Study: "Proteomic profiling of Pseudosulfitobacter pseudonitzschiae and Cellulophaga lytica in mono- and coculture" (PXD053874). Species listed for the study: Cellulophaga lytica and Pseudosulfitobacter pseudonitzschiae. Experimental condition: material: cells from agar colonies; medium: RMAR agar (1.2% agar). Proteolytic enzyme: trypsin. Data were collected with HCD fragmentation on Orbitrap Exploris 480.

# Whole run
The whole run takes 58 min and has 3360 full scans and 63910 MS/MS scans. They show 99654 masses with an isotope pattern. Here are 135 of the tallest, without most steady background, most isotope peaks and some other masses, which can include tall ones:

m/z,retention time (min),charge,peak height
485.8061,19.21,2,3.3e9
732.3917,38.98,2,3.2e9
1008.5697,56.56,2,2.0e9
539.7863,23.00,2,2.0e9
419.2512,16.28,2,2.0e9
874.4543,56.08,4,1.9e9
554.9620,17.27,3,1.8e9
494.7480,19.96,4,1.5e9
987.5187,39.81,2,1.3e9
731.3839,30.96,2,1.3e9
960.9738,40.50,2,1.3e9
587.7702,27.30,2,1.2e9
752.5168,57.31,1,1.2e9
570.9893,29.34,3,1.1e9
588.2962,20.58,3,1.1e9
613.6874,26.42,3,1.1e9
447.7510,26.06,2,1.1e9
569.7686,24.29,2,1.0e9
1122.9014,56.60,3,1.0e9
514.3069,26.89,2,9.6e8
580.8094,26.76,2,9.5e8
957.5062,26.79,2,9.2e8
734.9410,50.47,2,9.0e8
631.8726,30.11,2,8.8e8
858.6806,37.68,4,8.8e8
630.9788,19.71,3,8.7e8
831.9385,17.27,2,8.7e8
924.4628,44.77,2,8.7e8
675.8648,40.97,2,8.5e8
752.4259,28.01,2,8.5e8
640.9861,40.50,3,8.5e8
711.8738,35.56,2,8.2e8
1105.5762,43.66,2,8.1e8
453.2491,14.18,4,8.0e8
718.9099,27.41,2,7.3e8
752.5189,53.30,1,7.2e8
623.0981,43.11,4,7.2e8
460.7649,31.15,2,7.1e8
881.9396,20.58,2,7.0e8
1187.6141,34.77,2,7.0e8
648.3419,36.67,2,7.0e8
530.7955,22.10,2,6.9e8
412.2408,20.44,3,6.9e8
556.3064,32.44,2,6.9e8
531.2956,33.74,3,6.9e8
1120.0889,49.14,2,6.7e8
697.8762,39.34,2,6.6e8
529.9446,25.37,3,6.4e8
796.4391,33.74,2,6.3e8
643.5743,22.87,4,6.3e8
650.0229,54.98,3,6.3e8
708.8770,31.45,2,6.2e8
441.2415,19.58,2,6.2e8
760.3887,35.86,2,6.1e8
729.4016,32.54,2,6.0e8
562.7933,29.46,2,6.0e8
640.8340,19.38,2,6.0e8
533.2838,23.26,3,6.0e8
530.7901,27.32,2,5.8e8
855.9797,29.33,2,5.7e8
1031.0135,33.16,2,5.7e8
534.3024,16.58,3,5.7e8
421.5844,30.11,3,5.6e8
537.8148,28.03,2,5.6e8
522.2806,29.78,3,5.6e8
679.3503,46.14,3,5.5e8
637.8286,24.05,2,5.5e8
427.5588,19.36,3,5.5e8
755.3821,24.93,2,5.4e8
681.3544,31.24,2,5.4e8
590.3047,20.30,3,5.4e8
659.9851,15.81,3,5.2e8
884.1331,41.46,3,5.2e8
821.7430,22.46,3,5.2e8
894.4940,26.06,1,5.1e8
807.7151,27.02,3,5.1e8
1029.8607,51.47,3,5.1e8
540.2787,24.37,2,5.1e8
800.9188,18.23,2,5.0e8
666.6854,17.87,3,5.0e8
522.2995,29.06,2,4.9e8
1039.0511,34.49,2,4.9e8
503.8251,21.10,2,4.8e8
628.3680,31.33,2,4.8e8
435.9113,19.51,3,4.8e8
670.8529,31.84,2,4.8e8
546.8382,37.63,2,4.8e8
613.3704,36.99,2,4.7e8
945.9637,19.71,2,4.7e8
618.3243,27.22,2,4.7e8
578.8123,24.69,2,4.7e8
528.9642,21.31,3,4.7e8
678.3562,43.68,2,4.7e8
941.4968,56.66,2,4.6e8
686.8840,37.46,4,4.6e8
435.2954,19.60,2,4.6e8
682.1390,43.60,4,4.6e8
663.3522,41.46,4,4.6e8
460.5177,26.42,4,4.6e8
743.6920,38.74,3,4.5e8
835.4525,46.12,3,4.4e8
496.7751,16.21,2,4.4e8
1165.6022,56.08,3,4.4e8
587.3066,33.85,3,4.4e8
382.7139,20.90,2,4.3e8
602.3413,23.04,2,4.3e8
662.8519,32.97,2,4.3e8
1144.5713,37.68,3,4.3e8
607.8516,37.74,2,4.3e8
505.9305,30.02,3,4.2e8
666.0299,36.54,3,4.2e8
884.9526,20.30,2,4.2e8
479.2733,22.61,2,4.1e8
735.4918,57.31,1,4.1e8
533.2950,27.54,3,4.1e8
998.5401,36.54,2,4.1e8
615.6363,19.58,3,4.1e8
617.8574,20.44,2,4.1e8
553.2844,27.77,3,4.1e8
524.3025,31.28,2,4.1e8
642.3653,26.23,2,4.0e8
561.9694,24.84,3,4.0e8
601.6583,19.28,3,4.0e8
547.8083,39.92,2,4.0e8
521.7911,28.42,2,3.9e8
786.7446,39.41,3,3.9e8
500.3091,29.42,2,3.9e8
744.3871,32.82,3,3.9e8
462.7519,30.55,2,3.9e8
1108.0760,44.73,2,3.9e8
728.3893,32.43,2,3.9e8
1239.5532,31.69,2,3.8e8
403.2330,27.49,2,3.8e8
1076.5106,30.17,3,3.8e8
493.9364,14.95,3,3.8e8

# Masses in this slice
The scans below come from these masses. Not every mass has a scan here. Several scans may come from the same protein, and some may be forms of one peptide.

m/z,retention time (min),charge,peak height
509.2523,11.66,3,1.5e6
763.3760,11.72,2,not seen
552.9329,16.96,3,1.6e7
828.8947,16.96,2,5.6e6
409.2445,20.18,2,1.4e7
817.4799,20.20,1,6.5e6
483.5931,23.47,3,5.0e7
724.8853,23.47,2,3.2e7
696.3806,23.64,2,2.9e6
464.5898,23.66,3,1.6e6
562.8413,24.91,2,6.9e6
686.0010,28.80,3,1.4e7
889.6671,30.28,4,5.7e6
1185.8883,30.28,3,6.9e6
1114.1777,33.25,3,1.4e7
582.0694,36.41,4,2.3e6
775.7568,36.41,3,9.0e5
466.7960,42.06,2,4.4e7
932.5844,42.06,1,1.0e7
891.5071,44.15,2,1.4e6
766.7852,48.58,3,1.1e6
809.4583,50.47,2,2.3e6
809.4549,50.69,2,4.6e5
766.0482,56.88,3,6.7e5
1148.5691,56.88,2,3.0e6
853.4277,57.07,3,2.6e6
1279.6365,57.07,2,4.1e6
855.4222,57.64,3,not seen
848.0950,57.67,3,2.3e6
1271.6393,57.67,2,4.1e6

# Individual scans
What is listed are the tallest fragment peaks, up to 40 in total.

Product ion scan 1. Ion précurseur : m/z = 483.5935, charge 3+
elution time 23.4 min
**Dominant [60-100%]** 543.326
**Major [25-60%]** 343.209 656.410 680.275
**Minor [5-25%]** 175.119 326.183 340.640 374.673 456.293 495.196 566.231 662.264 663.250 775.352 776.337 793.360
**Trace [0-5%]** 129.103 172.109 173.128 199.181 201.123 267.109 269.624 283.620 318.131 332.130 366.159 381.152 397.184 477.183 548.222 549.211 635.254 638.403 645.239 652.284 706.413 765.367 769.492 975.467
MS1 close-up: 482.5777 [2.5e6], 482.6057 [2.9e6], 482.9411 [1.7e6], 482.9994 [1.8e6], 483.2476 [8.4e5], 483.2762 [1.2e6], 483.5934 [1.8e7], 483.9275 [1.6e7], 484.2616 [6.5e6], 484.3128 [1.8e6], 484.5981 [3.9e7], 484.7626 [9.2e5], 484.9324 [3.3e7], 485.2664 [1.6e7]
ID: EHNNANILSIPAR
Confidence: 0.99
Source protein: Sugar-phosphate isomerase, RpiB/LacA/LacB family (Celly_1312, F0RH99)
Marked peaks: 172.11: y_3++ | 173.13: int(LS-CO) | 175.12: y_1+ | 201.12: int(LS) | 267.11: b_2+ | 283.62: b_5++ | 326.18: y_3-NH3+ | 332.13: b_6-NH3++ | 340.64: b_6++ | 343.21: y_3+ | 381.15: b_3+ | 397.18: b_7++ | 456.29: y_4+ | 477.18: b_4-H2O+ | 495.20: b_4+ | 543.33: y_5+ | 548.22: b_5-H2O+ | 566.23: b_5+ | 638.40: y_6-H2O+ | 652.28: a_6+ | 656.41: y_6+ | 662.26: b_6-H2O+ | 663.25: b_6-NH3+ | 680.28: b_6+ | 765.37: a_7+ | 769.49: y_7+ | 775.35: b_7-H2O+ | 776.34: b_7-NH3+ | 793.36: b_7+ | 975.47: b_9-H2O+

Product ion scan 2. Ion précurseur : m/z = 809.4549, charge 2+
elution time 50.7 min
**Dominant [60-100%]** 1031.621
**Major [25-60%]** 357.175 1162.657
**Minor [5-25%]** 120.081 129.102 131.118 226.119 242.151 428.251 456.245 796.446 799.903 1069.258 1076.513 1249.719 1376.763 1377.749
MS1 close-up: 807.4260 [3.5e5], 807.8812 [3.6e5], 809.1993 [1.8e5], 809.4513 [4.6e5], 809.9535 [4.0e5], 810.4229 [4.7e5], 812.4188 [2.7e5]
ID: LQDVMPYIVTAVLR
Confidence: 0.90
Source protein: GAF domain-containing protein (Celly_1628, F0RAA8)
Marked peaks: 242.15: b_2+ | 357.18: b_3+ | 428.25: a_4+ | 456.25: b_4+ | 1031.62: y_9+ | 1162.66: y_10+ | 1376.76: y_12+

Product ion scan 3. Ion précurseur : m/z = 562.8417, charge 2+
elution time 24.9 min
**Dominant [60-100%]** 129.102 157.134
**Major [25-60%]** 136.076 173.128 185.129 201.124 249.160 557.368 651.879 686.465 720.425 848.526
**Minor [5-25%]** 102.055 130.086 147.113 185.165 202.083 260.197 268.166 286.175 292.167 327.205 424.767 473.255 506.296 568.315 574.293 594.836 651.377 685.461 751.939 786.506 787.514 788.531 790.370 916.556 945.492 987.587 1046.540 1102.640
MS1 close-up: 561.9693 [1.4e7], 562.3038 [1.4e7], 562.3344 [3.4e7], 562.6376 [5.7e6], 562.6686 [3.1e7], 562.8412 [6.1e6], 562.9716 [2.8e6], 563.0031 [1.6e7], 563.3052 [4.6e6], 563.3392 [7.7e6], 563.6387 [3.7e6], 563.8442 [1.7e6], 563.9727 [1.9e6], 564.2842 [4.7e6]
ID: LYKYPLSIK
Confidence: 0.99
Source protein: DUF4870 domain-containing protein (Celly_2402, F0RH15)
Marked peaks: 129.10: y_1-H2O+ | 130.09: y_1-NH3+ | 136.08: immonium Y | 147.11: y_1+ | 249.16: a_2+ | 260.20: y_2+ | 424.77: y_7++ | 506.30: y_8++ | 557.37: y_5+ | 568.32: b_4+ | 720.43: y_6+ | 848.53: y_7+

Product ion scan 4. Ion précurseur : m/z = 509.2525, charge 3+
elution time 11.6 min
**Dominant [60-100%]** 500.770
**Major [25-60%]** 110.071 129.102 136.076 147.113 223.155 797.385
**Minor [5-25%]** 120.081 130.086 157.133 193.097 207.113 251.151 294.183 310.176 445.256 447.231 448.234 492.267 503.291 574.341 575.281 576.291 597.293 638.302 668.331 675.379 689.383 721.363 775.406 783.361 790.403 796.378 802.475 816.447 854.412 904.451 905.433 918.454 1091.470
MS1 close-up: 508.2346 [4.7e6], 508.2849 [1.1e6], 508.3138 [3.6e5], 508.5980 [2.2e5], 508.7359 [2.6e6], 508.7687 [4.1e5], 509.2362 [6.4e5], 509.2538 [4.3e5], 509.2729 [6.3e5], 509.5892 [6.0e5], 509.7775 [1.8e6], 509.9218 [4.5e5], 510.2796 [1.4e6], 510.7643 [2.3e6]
ID: HIAIGNDHAGTEYK
Confidence: 0.99
Source protein: Sugar-phosphate isomerase, RpiB/LacA/LacB family (Celly_1312, F0RH99)
Marked peaks: 110.07: immonium H | 129.10: y_1-H2O+ | 130.09: y_1-NH3+ | 136.08: immonium Y | 147.11: y_1+ | 223.16: a_2+ | 251.15: b_2+ | 310.18: y_2+ | 597.29: y_5+ | 638.30: y_12++ | 668.33: y_6+ | 721.36: b_7+ | 1091.47: y_10+

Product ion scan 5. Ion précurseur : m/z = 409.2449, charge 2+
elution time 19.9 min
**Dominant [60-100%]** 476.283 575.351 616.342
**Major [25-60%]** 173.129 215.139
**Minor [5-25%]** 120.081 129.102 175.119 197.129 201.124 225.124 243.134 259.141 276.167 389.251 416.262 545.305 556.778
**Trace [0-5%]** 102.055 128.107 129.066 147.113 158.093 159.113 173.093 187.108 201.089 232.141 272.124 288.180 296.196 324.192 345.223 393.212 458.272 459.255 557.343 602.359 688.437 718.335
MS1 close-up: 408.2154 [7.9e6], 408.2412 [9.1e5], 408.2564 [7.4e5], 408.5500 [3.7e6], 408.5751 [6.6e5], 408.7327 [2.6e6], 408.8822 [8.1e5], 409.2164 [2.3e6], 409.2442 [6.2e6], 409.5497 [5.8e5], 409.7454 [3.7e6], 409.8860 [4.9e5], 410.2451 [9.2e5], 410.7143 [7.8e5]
ID: EIVSLTR
Confidence: 0.99
Source protein: Sugar-phosphate isomerase, RpiB/LacA/LacB family (Celly_1312, F0RH99)
Marked peaks: 102.06: a_1+ | 158.09: y_1-NH3+ | 159.11: int(VS-CO) | 173.13: int(SL-CO) | 175.12: y_1+ | 187.11: int(VS) | 201.12: int(SL) | 215.14: a_2+ | 225.12: b_2-H2O+ | 243.13: b_2+ | 259.14: y_2-NH3+ | 276.17: y_2+ | 288.18: y_5++ | 324.19: b_3-H2O+ | 389.25: y_3+ | 458.27: y_4-H2O+ | 459.26: y_4-NH3+ | 476.28: y_4+ | 557.34: y_5-H2O+ | 575.35: y_5+ | 688.44: y_6+

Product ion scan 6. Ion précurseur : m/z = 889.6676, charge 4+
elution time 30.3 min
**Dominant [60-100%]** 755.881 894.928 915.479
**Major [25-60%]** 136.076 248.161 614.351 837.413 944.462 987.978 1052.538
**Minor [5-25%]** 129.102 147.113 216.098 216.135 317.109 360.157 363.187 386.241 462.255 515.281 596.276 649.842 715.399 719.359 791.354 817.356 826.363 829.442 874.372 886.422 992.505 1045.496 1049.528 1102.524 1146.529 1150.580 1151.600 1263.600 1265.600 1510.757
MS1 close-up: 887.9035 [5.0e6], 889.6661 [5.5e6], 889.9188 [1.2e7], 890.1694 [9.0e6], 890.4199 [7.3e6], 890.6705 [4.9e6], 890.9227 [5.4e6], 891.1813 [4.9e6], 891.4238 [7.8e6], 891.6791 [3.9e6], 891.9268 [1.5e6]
ID: SKGIEVTNYGTDSNDSVDYPDFVHPVAADVDTK
Confidence: 0.99
Source protein: Sugar-phosphate isomerase, RpiB/LacA/LacB family (Celly_1312, F0RH99)
Marked peaks: 129.10: y_1-H2O+ | 136.08: immonium Y | 147.11: y_1+ | 216.10: int(TN) | 216.14: b_2+ | 248.16: y_2+ | 317.11: int(DSN) | 360.16: int(PDF) | 363.19: y_3+ | 386.24: b_4+ | 462.26: y_4+ | 515.28: b_5+ | 614.35: b_6+ | 649.84: y_12++ | 715.40: b_7+ | 719.36: y_7+ | 755.88: y_14++ | 791.35: b_15++ | 826.36: b_16-NH3++ | 829.44: b_8+ | 837.41: y_15++ | 894.93: y_16++ | 915.48: y_9+ | 944.46: y_17++ | 987.98: y_18++ | 992.51: b_9+ | 1045.50: y_19++ | 1049.53: b_10+ | 1052.54: y_10+ | 1150.58: b_11+ | 1151.60: y_11+ | 1265.60: b_12+ | 1510.76: y_14+

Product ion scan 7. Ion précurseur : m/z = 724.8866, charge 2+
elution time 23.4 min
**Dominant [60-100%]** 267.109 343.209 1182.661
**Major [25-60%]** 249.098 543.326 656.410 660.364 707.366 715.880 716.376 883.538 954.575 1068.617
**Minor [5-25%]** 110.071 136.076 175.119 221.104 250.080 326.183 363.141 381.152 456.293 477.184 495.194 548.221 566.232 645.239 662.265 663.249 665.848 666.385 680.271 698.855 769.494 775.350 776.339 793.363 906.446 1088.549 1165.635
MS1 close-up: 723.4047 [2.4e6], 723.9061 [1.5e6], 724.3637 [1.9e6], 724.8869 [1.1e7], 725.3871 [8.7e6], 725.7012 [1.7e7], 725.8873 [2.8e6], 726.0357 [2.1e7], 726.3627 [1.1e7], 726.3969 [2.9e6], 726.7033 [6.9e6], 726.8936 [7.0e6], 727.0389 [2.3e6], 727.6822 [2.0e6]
The same neutral mass as scan 1, in a different charge state and at about the same time. Recurring here: scan 1's b_6+, b_7+, y_1+, y_3+, y_4+, y_5+, y_6+ and y_7+.
ID: EHNNANILSIPAR
Confidence: 0.99
Source protein: Sugar-phosphate isomerase, RpiB/LacA/LacB family (Celly_1312, F0RH99)
Marked peaks: 110.07: immonium H | 175.12: y_1+ | 249.10: b_2-H2O+ | 267.11: b_2+ | 326.18: y_3-NH3+ | 343.21: y_3+ | 363.14: b_3-H2O+ | 381.15: b_3+ | 456.29: y_4+ | 477.18: b_4-H2O+ | 495.19: b_4+ | 543.33: y_5+ | 548.22: b_5-H2O+ | 566.23: b_5+ | 656.41: y_6+ | 660.36: y_12++ | 662.27: b_6-H2O+ | 663.25: b_6-NH3+ | 680.27: b_6+ | 715.88: precursor-H2O++ | 716.38: precursor-NH3++ | 769.49: y_7+ | 775.35: b_7-H2O+ | 776.34: b_7-NH3+ | 793.36: b_7+ | 883.54: y_8+ | 906.45: b_8+ | 954.58: y_9+ | 1068.62: y_10+ | 1088.55: b_10-H2O+ | 1165.64: y_11-NH3+ | 1182.66: y_11+

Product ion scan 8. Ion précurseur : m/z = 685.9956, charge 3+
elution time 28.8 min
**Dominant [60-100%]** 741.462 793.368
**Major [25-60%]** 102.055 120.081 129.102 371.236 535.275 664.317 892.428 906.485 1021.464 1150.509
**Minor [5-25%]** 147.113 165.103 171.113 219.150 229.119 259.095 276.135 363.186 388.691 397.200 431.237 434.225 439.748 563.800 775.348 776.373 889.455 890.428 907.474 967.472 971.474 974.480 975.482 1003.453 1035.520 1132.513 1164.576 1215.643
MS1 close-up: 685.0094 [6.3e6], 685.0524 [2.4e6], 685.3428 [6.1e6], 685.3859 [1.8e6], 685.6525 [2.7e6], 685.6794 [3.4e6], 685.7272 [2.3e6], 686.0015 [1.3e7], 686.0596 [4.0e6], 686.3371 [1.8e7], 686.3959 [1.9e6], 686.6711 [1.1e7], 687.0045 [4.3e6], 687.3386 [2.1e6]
ID: not identified

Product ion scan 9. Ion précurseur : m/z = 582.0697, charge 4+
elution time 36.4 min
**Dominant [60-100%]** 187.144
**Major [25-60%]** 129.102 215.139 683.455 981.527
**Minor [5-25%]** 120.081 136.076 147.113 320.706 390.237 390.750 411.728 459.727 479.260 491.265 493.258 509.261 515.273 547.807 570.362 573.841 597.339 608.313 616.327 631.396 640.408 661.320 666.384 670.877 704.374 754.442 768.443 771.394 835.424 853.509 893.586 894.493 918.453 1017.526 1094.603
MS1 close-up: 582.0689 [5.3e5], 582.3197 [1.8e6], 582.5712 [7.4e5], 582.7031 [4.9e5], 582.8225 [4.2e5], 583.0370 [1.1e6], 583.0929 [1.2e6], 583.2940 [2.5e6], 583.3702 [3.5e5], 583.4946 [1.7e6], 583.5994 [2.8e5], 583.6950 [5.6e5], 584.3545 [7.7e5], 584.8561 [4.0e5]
ID: TILKDHNYFVISDLDKYLK
Confidence: 0.99
Source protein: GAF domain-containing protein (Celly_1628, F0RAA8)
Marked peaks: 120.08: immonium F | 129.10: y_1-H2O+ | 136.08: immonium Y | 147.11: y_1+ | 187.14: a_2+ | 215.14: b_2+ | 390.24: y_6++ | 411.73: b_7++ | 491.27: y_8++ | 493.26: b_8++ | 547.81: y_9++ | 597.34: y_10++ | 616.33: b_10++ | 666.38: y_5+ | 670.88: y_11++ | 704.37: y_17+++ | 894.49: y_7+ | 981.53: y_8+ | 1094.60: y_9+

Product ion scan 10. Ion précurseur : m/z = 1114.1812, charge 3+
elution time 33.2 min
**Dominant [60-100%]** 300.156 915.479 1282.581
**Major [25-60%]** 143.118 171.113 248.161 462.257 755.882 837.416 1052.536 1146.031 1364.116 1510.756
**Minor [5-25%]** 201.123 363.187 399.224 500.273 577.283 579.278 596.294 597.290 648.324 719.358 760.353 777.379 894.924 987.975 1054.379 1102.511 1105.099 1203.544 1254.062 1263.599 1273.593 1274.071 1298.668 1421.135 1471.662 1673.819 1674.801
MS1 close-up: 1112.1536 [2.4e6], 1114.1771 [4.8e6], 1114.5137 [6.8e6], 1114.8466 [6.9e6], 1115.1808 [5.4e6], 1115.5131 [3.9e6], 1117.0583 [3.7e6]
Compared with scan 6, this peptide measures about 215.12 Da lighter. The peaks in common include that scan's y_7+, y_9+, y_10+, y_14+, y_14++, y_15++, y_16++ and y_18++. Moved by the same mass: that scan's b_5+ to 300.16 (b_3+ here), b_6+ to 399.22 (b_4+ here), b_7+ to 500.27 (b_5+ here), b_9+ to 777.38 (b_7+ here).
ID: GIEVTNYGTDSNDSVDYPDFVHPVAADVDTK
Confidence: 0.99
Source protein: Sugar-phosphate isomerase, RpiB/LacA/LacB family (Celly_1312, F0RH99)
Marked peaks: 143.12: a_2+ | 171.11: b_2+ | 201.12: int(VT) | 248.16: y_2+ | 300.16: b_3+ | 363.19: y_3+ | 399.22: b_4+ | 462.26: y_4+ | 500.27: b_5+ | 577.28: y_5+ | 597.29: b_6-NH3+ | 648.32: y_6+ | 719.36: y_7+ | 755.88: y_14++ | 760.35: b_7-NH3+ | 777.38: b_7+ | 837.42: y_15++ | 894.92: y_16++ | 915.48: y_9+ | 987.98: y_18++ | 1052.54: y_10+ | 1102.51: y_20++ | 1146.03: y_21++ | 1203.54: y_22++ | 1254.06: y_23++ | 1274.07: y_24-NH3++ | 1282.58: y_24++ | 1298.67: y_12+ | 1364.12: y_25++ | 1421.14: y_26++ | 1471.66: y_27++ | 1510.76: y_14+ | 1673.82: y_15+

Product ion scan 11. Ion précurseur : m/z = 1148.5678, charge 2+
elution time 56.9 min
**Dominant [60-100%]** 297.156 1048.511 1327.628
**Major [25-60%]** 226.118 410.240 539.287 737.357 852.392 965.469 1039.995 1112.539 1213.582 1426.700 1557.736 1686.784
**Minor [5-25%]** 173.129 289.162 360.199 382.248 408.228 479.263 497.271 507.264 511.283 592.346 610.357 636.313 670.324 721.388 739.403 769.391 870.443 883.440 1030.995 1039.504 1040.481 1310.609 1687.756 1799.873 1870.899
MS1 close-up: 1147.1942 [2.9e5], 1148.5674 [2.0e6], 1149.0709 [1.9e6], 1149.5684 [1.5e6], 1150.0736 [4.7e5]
ID: SLPQALEMVNTFLDTEFAGGR
Confidence: 0.99
Source protein: Sugar-phosphate isomerase, RpiB/LacA/LacB family (Celly_1312, F0RH99)
Marked peaks: 173.13: a_2+ | 226.12: int(PQ) | 289.16: y_3+ | 297.16: int(PQA) | 360.20: y_4+ | 408.23: b_4-H2O+ | 410.24: int(LPQA) | 479.26: b_5-H2O+ | 497.27: b_5+ | 507.26: y_5+ | 539.29: int(PQALE) | 592.35: b_6-H2O+ | 610.36: b_6+ | 636.31: y_6+ | 670.32: int(PQALEM) | 721.39: b_7-H2O+ | 737.36: y_7+ | 739.40: b_7+ | 852.39: y_8+ | 870.44: b_8+ | 965.47: y_9+ | 1039.50: y_19-H2O++ | 1040.00: y_19-NH3++ | 1048.51: y_19++ | 1112.54: y_10+ | 1213.58: y_11+ | 1310.61: y_12-NH3+ | 1327.63: y_12+ | 1426.70: y_13+ | 1557.74: y_14+ | 1686.78: y_15+ | 1799.87: y_16+ | 1870.90: y_17+

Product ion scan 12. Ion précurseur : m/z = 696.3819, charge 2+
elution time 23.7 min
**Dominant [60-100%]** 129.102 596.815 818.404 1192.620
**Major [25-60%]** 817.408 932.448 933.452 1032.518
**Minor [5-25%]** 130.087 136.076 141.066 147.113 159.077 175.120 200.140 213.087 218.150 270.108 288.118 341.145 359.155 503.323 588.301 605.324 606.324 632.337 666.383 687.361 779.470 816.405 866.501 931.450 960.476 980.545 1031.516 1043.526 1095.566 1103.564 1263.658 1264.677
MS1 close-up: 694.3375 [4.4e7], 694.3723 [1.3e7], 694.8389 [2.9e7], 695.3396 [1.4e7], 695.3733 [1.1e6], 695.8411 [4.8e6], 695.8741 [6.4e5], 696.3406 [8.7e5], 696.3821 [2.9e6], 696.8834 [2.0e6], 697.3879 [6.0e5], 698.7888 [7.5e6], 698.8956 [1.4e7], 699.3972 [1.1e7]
ID: KAPDNSLYATLAK
Confidence: 0.99
Source protein: GAF domain-containing protein (Celly_1628, F0RAA8)
Marked peaks: 129.10: y_1-H2O+ | 130.09: y_1-NH3+ | 136.08: immonium Y | 147.11: y_1+ | 200.14: b_2+ | 213.09: int(PD) | 218.15: y_2+ | 503.32: y_5+ | 588.30: y_11-NH3++ | 596.82: y_11++ | 632.34: y_12++ | 666.38: y_6+ | 779.47: y_7+ | 866.50: y_8+ | 960.48: b_9+ | 980.55: y_9+ | 1043.53: b_10-H2O+ | 1095.57: y_10+ | 1192.62: y_11+ | 1263.66: y_12+

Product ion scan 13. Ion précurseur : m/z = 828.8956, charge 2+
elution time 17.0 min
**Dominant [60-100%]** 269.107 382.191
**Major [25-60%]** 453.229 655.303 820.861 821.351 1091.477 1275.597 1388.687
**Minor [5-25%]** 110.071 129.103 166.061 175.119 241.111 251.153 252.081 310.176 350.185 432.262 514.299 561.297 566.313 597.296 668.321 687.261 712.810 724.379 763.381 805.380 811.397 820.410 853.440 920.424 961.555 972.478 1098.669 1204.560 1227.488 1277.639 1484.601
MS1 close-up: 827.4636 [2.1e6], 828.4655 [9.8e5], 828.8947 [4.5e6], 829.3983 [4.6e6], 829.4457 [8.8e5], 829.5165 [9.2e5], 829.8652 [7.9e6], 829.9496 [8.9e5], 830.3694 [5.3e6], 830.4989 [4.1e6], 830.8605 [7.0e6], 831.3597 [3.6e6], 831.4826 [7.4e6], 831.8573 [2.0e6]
Relative to scan 4, the neutral mass is about 131.04 Da heavier. The peaks in common include scan 4's y_2+, y_6+ and y_10+. Shifted by that mass: scan 4's b_2+ to 382.19 (b_3+ here).
ID: MHIAIGNDHAGTEYK
Confidence: 0.99
Source protein: Sugar-phosphate isomerase, RpiB/LacA/LacB family (Celly_1312, F0RH99)
Marked peaks: 110.07: immonium H | 129.10: y_1-H2O+ | 241.11: a_2+ | 251.15: int(HI) | 269.11: b_2+ | 310.18: y_2+ | 382.19: b_3+ | 453.23: b_4+ | 566.31: b_5+ | 668.32: y_6+ | 763.38: y_14++ | 805.38: y_7+ | 1091.48: y_10+ | 1204.56: y_11+ | 1275.60: y_12+ | 1388.69: y_13+

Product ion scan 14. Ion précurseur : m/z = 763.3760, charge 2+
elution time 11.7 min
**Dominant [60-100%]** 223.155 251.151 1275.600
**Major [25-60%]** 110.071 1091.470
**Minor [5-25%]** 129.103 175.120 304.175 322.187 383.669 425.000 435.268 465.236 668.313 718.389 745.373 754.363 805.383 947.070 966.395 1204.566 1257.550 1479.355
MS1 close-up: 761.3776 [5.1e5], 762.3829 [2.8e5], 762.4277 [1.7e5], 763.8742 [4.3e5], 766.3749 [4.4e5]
Compared with scan 13, the neutral mass is about 131.04 Da lighter. Recurring here: scan 13's y_6+, y_7+, y_10+, y_11+ and y_12+. Moved by the same mass: that scan's b_3+ to 251.15 (b_2+ here), b_4+ to 322.19 (b_3+ here), b_5+ to 435.27 (b_4+ here).
ID: HIAIGNDHAGTEYK
Confidence: 0.90
Source protein: Sugar-phosphate isomerase, RpiB/LacA/LacB family (Celly_1312, F0RH99)
Marked peaks: 110.07: immonium H | 129.10: y_1-H2O+ | 223.16: a_2+ | 251.15: b_2+ | 304.18: b_3-H2O+ | 322.19: b_3+ | 435.27: b_4+ | 465.24: b_9++ | 668.31: y_6+ | 754.36: precursor-H2O++ | 805.38: y_7+ | 1091.47: y_10+ | 1204.57: y_11+ | 1275.60: y_12+

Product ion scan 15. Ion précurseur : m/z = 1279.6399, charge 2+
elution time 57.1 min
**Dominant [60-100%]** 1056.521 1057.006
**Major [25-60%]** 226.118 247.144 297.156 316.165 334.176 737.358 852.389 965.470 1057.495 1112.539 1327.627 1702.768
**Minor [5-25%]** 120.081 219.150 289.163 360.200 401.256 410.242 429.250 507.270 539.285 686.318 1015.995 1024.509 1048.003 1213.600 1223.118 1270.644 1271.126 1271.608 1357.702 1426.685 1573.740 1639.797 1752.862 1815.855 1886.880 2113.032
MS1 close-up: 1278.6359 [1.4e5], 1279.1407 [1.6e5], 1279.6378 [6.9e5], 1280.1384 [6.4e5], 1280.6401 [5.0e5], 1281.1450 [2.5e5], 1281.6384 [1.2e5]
Against scan 11, the neutral mass is about 262.14 Da heavier. Shared peaks include scan 11's y_5+, y_7+, y_8+, y_9+, y_10+, y_11+, y_12+ and y_13+.
ID: FVSLPQALEM[Oxidation]VNTFLDTEFAGGR
Confidence: 0.99
Source protein: Sugar-phosphate isomerase, RpiB/LacA/LacB family (Celly_1312, F0RH99)
Marked peaks: 120.08: immonium F | 219.15: a_2+ | 226.12: int(PQ) | 247.14: b_2+ | 289.16: y_3+ | 297.16: int(PQA) | 316.17: b_3-H2O+ | 334.18: b_3+ | 360.20: y_4+ | 410.24: int(LPQA) | 429.25: b_4-H2O+ | 507.27: y_5+ | 539.29: int(PQALE) | 686.32: int(PQALEM[Oxidation]) | 737.36: y_7+ | 852.39: y_8+ | 965.47: y_9+ | 1024.51: y_19-CH4SO++ | 1048.00: y_19-NH3++ | 1056.52: y_19++ | 1112.54: y_10+ | 1213.60: y_11+ | 1270.64: precursor-H2O++ | 1271.13: precursor-NH3++ | 1327.63: y_12+ | 1426.69: y_13+ | 1573.74: y_14+ | 1702.77: y_15+ | 1815.86: y_16+ | 1886.88: y_17+

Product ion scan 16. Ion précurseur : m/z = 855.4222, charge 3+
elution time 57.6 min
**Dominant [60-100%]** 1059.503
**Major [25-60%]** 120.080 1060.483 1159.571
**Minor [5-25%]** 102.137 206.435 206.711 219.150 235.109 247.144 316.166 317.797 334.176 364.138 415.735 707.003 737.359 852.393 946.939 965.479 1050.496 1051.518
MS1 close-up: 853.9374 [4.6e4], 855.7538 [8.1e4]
ID: FVSLPQALEMVNTFLDTEFAGGR, carrying a sodium ion in place of a proton (+21.982 Da) at an undetermined site
Confidence: 0.40
Also possible: another sequence or form (0.60)
Source protein: Sugar-phosphate isomerase, RpiB/LacA/LacB family (Celly_1312, F0RH99), if the peptide is right
Marked peaks: 120.08: immonium F | 219.15: a_2+ | 247.14: b_2+ | 316.17: b_3-H2O+ | 334.18: b_3+ | 737.36: y_7+ | 852.39: y_8+ | 946.94: y_17++ | 965.48: y_9+ | 1050.50: y_19-H2O++ | 1059.50: y_19++ | 1159.57: y_21++

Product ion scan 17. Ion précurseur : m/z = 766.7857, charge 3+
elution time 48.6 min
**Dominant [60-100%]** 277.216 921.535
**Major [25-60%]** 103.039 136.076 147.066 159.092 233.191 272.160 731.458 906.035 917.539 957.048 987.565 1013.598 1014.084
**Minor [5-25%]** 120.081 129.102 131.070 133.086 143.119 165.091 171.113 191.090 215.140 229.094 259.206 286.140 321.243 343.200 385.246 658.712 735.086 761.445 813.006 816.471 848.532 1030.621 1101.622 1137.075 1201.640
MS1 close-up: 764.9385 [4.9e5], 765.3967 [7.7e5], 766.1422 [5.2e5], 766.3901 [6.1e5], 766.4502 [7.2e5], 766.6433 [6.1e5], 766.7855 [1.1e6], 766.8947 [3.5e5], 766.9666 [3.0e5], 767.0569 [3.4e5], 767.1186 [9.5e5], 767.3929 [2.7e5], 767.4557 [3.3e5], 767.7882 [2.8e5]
ID: SAIIAPISSGKELLGVLELASTK isolated at M+1
Confidence: 0.90
Source protein: GAF domain-containing protein (Celly_1628, F0RAA8)
Marked peaks: 129.10: y_1-H2O+ | 159.09: y_3-H2O++ | 272.16: b_3+ | 385.25: b_4+ | 761.45: y_7+ | 816.47: y_16++ | 917.54: y_9+ | 921.54: y_18++ | 957.05: y_19++ | 1013.60: y_20++ | 1030.62: y_10+

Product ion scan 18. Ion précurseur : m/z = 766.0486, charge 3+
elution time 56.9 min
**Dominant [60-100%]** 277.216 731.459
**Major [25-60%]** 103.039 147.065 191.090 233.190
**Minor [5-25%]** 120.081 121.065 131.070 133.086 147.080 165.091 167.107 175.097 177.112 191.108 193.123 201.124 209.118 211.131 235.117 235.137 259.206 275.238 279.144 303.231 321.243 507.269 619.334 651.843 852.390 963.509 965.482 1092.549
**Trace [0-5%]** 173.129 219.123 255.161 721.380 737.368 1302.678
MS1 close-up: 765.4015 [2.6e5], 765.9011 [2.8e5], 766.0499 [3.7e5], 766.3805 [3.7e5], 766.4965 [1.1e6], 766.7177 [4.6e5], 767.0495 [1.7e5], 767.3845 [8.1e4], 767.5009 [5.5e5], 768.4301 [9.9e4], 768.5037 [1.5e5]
The same neutral mass as scan 11, in a different charge state and at about the same time. Recurring here: that scan's y_5+, y_7+, y_8+ and y_9+.
ID: SLPQALEMVNTFLDTEFAGGR
Confidence: 0.80
Also possible: another sequence or form (0.20)
Source protein: Sugar-phosphate isomerase, RpiB/LacA/LacB family (Celly_1312, F0RH99), if the peptide is right
Marked peaks: 120.08: immonium F | 173.13: a_2+ | 201.12: b_2+ | 507.27: y_5+ | 721.38: b_7-H2O+ | 737.37: y_7+ | 852.39: y_8+ | 965.48: y_9+

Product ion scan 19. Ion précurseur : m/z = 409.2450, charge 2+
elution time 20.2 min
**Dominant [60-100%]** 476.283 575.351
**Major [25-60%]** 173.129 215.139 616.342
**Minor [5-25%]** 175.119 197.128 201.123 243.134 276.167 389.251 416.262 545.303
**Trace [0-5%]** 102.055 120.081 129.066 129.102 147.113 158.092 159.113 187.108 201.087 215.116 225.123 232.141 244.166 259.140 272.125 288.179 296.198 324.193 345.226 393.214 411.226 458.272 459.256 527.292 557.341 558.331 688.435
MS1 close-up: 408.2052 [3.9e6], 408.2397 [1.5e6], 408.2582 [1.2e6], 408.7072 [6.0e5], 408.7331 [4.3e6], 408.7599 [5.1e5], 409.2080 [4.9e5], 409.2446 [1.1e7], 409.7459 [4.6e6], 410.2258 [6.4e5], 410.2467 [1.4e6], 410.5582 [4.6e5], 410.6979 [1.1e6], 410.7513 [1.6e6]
The same precursor as scan 5 and at about the same time. Shared peaks include that scan's b_2+, y_1+, y_2+, y_3+, y_4+, y_5+, y_5++ and y_6+.
ID: EIVSLTR
Confidence: 0.99
Source protein: Sugar-phosphate isomerase, RpiB/LacA/LacB family (Celly_1312, F0RH99)
Marked peaks: 102.06: a_1+ | 158.09: y_1-NH3+ | 159.11: int(VS-CO) | 173.13: int(SL-CO) | 175.12: y_1+ | 187.11: int(VS) | 201.12: int(SL) | 215.14: a_2+ | 225.12: b_2-H2O+ | 243.13: b_2+ | 259.14: y_2-NH3+ | 276.17: y_2+ | 288.18: y_5++ | 324.19: b_3-H2O+ | 389.25: y_3+ | 411.23: b_4-H2O+ | 458.27: y_4-H2O+ | 459.26: y_4-NH3+ | 476.28: y_4+ | 557.34: y_5-H2O+ | 558.33: y_5-NH3+ | 575.35: y_5+ | 688.44: y_6+

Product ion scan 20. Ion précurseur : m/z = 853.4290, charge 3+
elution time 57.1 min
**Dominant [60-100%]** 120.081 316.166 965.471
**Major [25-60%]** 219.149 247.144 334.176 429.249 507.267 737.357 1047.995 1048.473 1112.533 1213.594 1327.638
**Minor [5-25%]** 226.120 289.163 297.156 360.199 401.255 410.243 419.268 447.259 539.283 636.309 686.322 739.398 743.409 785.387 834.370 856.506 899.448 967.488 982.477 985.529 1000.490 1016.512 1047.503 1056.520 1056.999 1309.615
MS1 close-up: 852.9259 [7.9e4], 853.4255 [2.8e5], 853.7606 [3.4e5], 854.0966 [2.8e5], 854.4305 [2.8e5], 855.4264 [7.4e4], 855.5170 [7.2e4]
The same neutral mass as scan 15, in a different charge state and at about the same time. Recurring here: scan 15's y_4+, y_5+, y_7+, y_9+, y_10+, y_11+, y_12+ and y_19++.
ID: FVSLPQALEM[Oxidation]VNTFLDTEFAGGR
Confidence: 0.99
Source protein: Sugar-phosphate isomerase, RpiB/LacA/LacB family (Celly_1312, F0RH99)
Marked peaks: 120.08: immonium F | 219.15: a_2+ | 226.12: int(PQ) | 247.14: b_2+ | 289.16: y_3+ | 297.16: int(PQA) | 316.17: b_3-H2O+ | 334.18: b_3+ | 360.20: y_4+ | 410.24: int(LPQA) | 419.27: a_4+ | 429.25: b_4-H2O+ | 447.26: b_4+ | 507.27: y_5+ | 539.28: int(PQALE) | 636.31: y_6+ | 686.32: int(PQALEM[Oxidation]) | 737.36: y_7+ | 743.41: b_7+ | 834.37: y_8-H2O+ | 856.51: b_8+ | 965.47: y_9+ | 985.53: b_9+ | 1047.50: y_19-H2O++ | 1048.00: y_19-NH3++ | 1056.52: y_19++ | 1112.53: y_10+ | 1213.59: y_11+ | 1309.62: y_12-H2O+ | 1327.64: y_12+

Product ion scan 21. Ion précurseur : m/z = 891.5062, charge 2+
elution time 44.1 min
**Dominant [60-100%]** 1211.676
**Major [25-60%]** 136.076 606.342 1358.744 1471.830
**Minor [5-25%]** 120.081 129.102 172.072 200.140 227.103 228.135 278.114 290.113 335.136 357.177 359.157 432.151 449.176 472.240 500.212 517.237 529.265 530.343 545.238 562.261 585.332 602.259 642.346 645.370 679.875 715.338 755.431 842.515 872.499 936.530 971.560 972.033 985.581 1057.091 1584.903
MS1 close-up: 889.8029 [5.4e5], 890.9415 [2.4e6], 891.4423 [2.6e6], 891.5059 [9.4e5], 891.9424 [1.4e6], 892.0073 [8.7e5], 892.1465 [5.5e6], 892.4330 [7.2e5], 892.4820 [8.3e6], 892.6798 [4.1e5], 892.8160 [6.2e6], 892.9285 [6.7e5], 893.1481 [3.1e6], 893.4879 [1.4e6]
ID: NIEVLELEGLQGVAGLK
Confidence: 0.90
Source protein: GAF domain-containing protein (Celly_1628, F0RAA8)
Marked peaks: 129.10: y_1-H2O+ | 200.14: a_2+ | 228.14: b_2+ | 357.18: b_3+ | 842.52: y_9+ | 971.56: y_10+
Likely interfering peptide: GNYNLGITEQIIFPEINIDKINR/3 at m/z 892.15, with 172.07: b_2+ | 335.14: b_3+ | 449.18: b_4+ | 530.34: y_4+ | 562.26: b_5+ | 645.37: y_5+ | 872.50: y_7+ | 985.58: y_8+ | 1211.68: y_10+ | 1358.74: y_11+ | 1471.83: y_12+ | 1584.90: y_13+

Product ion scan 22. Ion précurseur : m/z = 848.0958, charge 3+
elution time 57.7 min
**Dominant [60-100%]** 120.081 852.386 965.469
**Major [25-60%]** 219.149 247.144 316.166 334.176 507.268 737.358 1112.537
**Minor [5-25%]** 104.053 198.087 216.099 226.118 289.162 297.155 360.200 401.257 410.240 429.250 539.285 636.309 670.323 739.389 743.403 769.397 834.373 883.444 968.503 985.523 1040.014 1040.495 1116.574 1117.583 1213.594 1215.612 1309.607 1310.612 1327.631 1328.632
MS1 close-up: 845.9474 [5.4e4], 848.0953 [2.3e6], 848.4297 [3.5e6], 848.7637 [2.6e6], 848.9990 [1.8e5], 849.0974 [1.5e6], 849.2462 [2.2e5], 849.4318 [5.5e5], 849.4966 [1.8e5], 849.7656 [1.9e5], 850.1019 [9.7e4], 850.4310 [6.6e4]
Against scan 20, the neutral mass is about 16.00 Da lighter. The peaks in common include that scan's y_4+, y_5+, y_6+, y_7+, y_9+, y_10+, y_11+ and y_12+.
ID: FVSLPQALEMVNTFLDTEFAGGR
Confidence: 0.99
Source protein: Sugar-phosphate isomerase, RpiB/LacA/LacB family (Celly_1312, F0RH99)
Marked peaks: 104.05: immonium M | 120.08: immonium F | 198.09: int(NT-H2O) | 216.10: int(NT) | 219.15: a_2+ | 226.12: int(PQ) | 247.14: b_2+ | 289.16: y_3+ | 297.16: int(PQA) | 316.17: b_3-H2O+ | 334.18: b_3+ | 360.20: y_4+ | 410.24: int(LPQA) | 429.25: b_4-H2O+ | 507.27: y_5+ | 539.29: int(PQALE) | 636.31: y_6+ | 670.32: int(PQALEM) | 737.36: y_7+ | 743.40: b_7+ | 834.37: y_8-H2O+ | 852.39: y_8+ | 965.47: y_9+ | 968.50: b_9-NH3+ | 1112.54: y_10+ | 1116.57: b_10+ | 1117.58: b_10+ isotope | 1213.59: y_11+ | 1309.61: y_12-H2O+ | 1310.61: y_12-NH3+ | 1327.63: y_12+ | 1328.63: y_12+ isotope

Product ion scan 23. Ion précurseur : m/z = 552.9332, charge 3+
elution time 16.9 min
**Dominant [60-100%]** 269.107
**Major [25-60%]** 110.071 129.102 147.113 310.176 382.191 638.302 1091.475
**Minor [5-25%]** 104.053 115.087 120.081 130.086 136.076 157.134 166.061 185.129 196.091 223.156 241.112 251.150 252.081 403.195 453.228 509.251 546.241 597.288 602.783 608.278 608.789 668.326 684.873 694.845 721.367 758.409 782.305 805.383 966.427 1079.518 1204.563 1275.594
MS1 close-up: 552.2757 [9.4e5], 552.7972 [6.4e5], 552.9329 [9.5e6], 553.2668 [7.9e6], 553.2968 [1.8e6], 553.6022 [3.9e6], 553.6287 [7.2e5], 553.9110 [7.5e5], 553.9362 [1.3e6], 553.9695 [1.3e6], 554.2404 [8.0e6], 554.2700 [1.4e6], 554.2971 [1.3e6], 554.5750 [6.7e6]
The same neutral mass as scan 13, in a different charge state and at about the same time. The peaks in common include scan 13's b_3+, b_4+, y_2+, y_6+, y_7+, y_10+, y_11+ and y_12+.
ID: MHIAIGNDHAGTEYK
Confidence: 0.99
Source protein: Sugar-phosphate isomerase, RpiB/LacA/LacB family (Celly_1312, F0RH99)
Marked peaks: 104.05: immonium M | 110.07: immonium H | 129.10: y_1-H2O+ | 130.09: y_1-NH3+ | 136.08: immonium Y | 147.11: y_1+ | 157.13: int(IA-CO) | 185.13: int(IA) | 223.16: int(HI-CO) | 241.11: a_2+ | 251.15: int(HI) | 269.11: b_2+ | 310.18: y_2+ | 382.19: b_3+ | 403.20: y_7++ | 453.23: b_4+ | 509.25: y_14+++ | 546.24: y_10++ | 597.29: y_5+ | 602.78: y_11++ | 638.30: y_12++ | 668.33: y_6+ | 694.85: y_13++ | 805.38: y_7+ | 1091.48: y_10+ | 1204.56: y_11+ | 1275.59: y_12+

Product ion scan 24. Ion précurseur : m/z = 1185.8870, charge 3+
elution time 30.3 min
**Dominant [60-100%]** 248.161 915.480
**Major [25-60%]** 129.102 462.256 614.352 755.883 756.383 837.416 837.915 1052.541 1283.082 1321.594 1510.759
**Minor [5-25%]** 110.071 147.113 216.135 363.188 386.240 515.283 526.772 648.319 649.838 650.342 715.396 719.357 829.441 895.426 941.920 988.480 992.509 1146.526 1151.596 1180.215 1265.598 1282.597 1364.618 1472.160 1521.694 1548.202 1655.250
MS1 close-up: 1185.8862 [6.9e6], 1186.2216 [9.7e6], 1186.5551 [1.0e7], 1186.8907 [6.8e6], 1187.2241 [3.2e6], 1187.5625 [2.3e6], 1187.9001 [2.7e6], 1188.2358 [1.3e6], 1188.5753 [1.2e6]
Same neutral mass as scan 6, in a different charge state and at about the same time. Recurring here: scan 6's y_7+, y_9+, y_10+, y_11+, y_12++, y_14+, y_14++ and y_15++.
ID: SKGIEVTNYGTDSNDSVDYPDFVHPVAADVDTK
Confidence: 0.99
Source protein: Sugar-phosphate isomerase, RpiB/LacA/LacB family (Celly_1312, F0RH99)
Marked peaks: 110.07: immonium H | 129.10: y_1-H2O+ | 147.11: y_1+ | 216.14: b_2+ | 248.16: y_2+ | 363.19: y_3+ | 386.24: b_4+ | 462.26: y_4+ | 515.28: b_5+ | 526.77: y_10++ | 614.35: b_6+ | 648.32: y_6+ | 649.84: y_12++ | 650.34: y_12++ isotope | 715.40: b_7+ | 719.36: y_7+ | 755.88: y_14++ | 756.38: y_14++ isotope | 829.44: b_8+ | 837.42: y_15++ | 837.92: y_15++ isotope | 915.48: y_9+ | 941.92: b_18++ | 992.51: b_9+ | 1052.54: y_10+ | 1151.60: y_11+ | 1180.22: precursor-NH3+++ | 1265.60: b_12+ | 1510.76: y_14+

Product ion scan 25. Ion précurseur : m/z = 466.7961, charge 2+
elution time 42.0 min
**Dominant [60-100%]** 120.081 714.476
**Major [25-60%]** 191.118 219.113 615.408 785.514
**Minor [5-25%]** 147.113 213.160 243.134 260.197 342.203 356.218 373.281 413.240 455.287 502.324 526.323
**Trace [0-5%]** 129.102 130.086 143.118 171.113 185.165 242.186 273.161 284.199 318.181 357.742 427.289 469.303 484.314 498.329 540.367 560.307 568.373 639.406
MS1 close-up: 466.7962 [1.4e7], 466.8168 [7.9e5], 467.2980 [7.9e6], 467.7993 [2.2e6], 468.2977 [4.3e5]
ID: FAVLELLK
Confidence: 0.99
Source protein: Sugar-phosphate isomerase, RpiB/LacA/LacB family (Celly_1312, F0RH99)
Marked peaks: 120.08: immonium F | 129.10: y_1-H2O+ | 130.09: y_1-NH3+ | 143.12: int(AV-CO) | 147.11: y_1+ | 171.11: int(AV) | 185.17: int(VL-CO) | 191.12: a_2+ | 213.16: int(VL) | 219.11: b_2+ | 242.19: y_2-H2O+ | 243.13: int(LE) | 260.20: y_2+ | 284.20: int(AVL) | 318.18: b_3+ | 342.20: int(VLE) | 356.22: int(LEL) | 357.74: y_6++ | 373.28: y_3+ | 413.24: int(AVLE) | 455.29: int(VLEL) | 469.30: int(LELL) | 484.31: y_4-H2O+ | 502.32: y_4+ | 560.31: b_5+ | 615.41: y_5+ | 714.48: y_6+ | 785.51: y_7+

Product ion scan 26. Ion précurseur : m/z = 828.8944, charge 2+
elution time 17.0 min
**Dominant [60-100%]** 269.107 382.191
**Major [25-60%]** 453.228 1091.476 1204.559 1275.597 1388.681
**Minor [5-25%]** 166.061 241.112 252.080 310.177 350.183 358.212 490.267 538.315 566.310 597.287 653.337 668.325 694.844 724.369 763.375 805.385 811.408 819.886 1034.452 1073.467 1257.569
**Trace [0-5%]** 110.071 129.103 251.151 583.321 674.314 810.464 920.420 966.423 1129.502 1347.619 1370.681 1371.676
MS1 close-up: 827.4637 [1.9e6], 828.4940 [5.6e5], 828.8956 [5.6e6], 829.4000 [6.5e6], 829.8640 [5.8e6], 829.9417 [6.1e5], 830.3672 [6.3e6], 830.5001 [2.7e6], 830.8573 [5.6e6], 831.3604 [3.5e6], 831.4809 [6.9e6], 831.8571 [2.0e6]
Same precursor as scan 13 and at about the same time. The peaks in common include that scan's y_2+, y_6+, y_7+, y_10+, y_11+, y_12+, y_13+ and y_14++.
ID: MHIAIGNDHAGTEYK
Confidence: 0.99
Source protein: Sugar-phosphate isomerase, RpiB/LacA/LacB family (Celly_1312, F0RH99)
Marked peaks: 110.07: immonium H | 129.10: y_1-H2O+ | 241.11: a_2+ | 251.15: int(HI) | 269.11: b_2+ | 310.18: y_2+ | 382.19: b_3+ | 453.23: b_4+ | 538.32: a_5+ | 566.31: b_5+ | 597.29: y_5+ | 668.33: y_6+ | 674.31: b_13++ | 694.84: y_13++ | 763.38: y_14++ | 805.39: y_7+ | 819.89: precursor-H2O++ | 920.42: y_8+ | 1034.45: y_9+ | 1073.47: y_10-H2O+ | 1091.48: y_10+ | 1204.56: y_11+ | 1275.60: y_12+ | 1347.62: b_13+ | 1370.68: y_13-H2O+ | 1371.68: y_13-H2O+ isotope | 1388.68: y_13+

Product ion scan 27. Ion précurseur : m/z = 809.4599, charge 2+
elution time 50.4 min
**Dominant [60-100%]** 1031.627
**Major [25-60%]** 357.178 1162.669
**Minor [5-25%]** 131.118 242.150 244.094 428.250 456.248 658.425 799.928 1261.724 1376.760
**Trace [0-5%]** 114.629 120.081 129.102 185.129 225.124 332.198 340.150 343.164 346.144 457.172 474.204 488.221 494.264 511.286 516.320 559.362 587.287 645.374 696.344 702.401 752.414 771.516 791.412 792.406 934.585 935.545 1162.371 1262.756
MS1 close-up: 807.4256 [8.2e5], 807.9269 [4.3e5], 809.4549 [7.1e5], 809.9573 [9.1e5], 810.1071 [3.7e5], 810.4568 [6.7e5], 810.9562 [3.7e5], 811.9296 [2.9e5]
Same precursor as scan 2 and at about the same time. The peaks in common include that scan's b_2+, b_3+, b_4+, y_9+, y_10+ and y_12+.
ID: LQDVMPYIVTAVLR
Confidence: 0.99
Source protein: GAF domain-containing protein (Celly_1628, F0RAA8)
Marked peaks: 225.12: b_2-NH3+ | 242.15: b_2+ | 244.09: int(QD) | 340.15: b_3-NH3+ | 343.16: int(QDV) | 346.14: int(DVM) | 357.18: b_3+ | 428.25: a_4+ | 456.25: b_4+ | 474.20: int(QDVM) | 516.32: y_9++ | 559.36: y_5+ | 587.29: b_5+ | 658.43: y_6+ | 771.52: y_7+ | 934.59: y_8+ | 1031.63: y_9+ | 1162.67: y_10+ | 1261.72: y_11+ | 1376.76: y_12+

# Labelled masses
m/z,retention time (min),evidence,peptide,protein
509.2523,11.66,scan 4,HIAIGNDHAGTEYK,"Sugar-phosphate isomerase, RpiB/LacA/LacB family (F0RH99)"
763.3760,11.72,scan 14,HIAIGNDHAGTEYK,"Sugar-phosphate isomerase, RpiB/LacA/LacB family (F0RH99)"
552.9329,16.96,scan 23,MHIAIGNDHAGTEYK,"Sugar-phosphate isomerase, RpiB/LacA/LacB family (F0RH99)"
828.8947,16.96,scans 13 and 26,MHIAIGNDHAGTEYK,"Sugar-phosphate isomerase, RpiB/LacA/LacB family (F0RH99)"
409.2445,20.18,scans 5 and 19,EIVSLTR,"Sugar-phosphate isomerase, RpiB/LacA/LacB family (F0RH99)"
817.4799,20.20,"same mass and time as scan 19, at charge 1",EIVSLTR,"Sugar-phosphate isomerase, RpiB/LacA/LacB family (F0RH99)"
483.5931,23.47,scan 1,EHNNANILSIPAR,"Sugar-phosphate isomerase, RpiB/LacA/LacB family (F0RH99)"
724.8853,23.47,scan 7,EHNNANILSIPAR,"Sugar-phosphate isomerase, RpiB/LacA/LacB family (F0RH99)"
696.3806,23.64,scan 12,KAPDNSLYATLAK,GAF domain-containing protein (F0RAA8)
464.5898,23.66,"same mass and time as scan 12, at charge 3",KAPDNSLYATLAK,GAF domain-containing protein (F0RAA8)
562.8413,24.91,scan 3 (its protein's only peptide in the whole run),LYKYPLSIK,DUF4870 domain-containing protein (F0RH15) (rests on one peptide)
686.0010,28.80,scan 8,not assigned,-
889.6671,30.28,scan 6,SKGIEVTNYGTDSNDSVDYPDFVHPVAADVDTK,"Sugar-phosphate isomerase, RpiB/LacA/LacB family (F0RH99)"
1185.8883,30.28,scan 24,SKGIEVTNYGTDSNDSVDYPDFVHPVAADVDTK,"Sugar-phosphate isomerase, RpiB/LacA/LacB family (F0RH99)"
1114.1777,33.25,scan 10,GIEVTNYGTDSNDSVDYPDFVHPVAADVDTK,"Sugar-phosphate isomerase, RpiB/LacA/LacB family (F0RH99)"
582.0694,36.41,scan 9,TILKDHNYFVISDLDKYLK,GAF domain-containing protein (F0RAA8)
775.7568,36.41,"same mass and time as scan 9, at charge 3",TILKDHNYFVISDLDKYLK,GAF domain-containing protein (F0RAA8)
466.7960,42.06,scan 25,FAVLELLK,"Sugar-phosphate isomerase, RpiB/LacA/LacB family (F0RH99)"
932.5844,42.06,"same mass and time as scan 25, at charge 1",FAVLELLK,"Sugar-phosphate isomerase, RpiB/LacA/LacB family (F0RH99)"
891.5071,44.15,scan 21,NIEVLELEGLQGVAGLK,GAF domain-containing protein (F0RAA8)
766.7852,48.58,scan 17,SAIIAPISSGKELLGVLELASTK isolated at M+1,GAF domain-containing protein (F0RAA8)
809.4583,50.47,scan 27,LQDVMPYIVTAVLR,GAF domain-containing protein (F0RAA8)
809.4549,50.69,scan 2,LQDVMPYIVTAVLR,GAF domain-containing protein (F0RAA8)
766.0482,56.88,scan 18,SLPQALEMVNTFLDTEFAGGR (uncertain),"Sugar-phosphate isomerase, RpiB/LacA/LacB family (F0RH99), if the peptide is right"
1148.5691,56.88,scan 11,SLPQALEMVNTFLDTEFAGGR,"Sugar-phosphate isomerase, RpiB/LacA/LacB family (F0RH99)"
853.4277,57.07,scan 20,FVSLPQALEM[Oxidation]VNTFLDTEFAGGR,"Sugar-phosphate isomerase, RpiB/LacA/LacB family (F0RH99)"
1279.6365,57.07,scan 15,FVSLPQALEM[Oxidation]VNTFLDTEFAGGR,"Sugar-phosphate isomerase, RpiB/LacA/LacB family (F0RH99)"
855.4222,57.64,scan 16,FVSLPQALEMVNTFLDTEFAGGR + a sodium ion in place of a proton (+21.982 Da) (site open) (only a guess),"Sugar-phosphate isomerase, RpiB/LacA/LacB family (F0RH99), if the peptide is right"
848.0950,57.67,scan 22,FVSLPQALEMVNTFLDTEFAGGR,"Sugar-phosphate isomerase, RpiB/LacA/LacB family (F0RH99)"
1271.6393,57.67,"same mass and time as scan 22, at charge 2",FVSLPQALEMVNTFLDTEFAGGR,"Sugar-phosphate isomerase, RpiB/LacA/LacB family (F0RH99)"

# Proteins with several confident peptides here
- Scans 1, 4, 5, 6, 7, 10, 11, 13, 14, 15, 19, 20, 22, 23, 24, 25 and 26: 9 peptides of Sugar-phosphate isomerase, RpiB/LacA/LacB family (Celly_1312, F0RH99). These scans cover residues 1-56 and 90-132 of its 143 residues. Scans 16 and 18 may belong here too.
- Scans 2, 9, 12, 17, 21 and 27: 5 peptides of GAF domain-containing protein (Celly_1628, F0RAA8). These scans cover residues 311-342, 347-369, 381-394 and 745-761 of its 790 residues.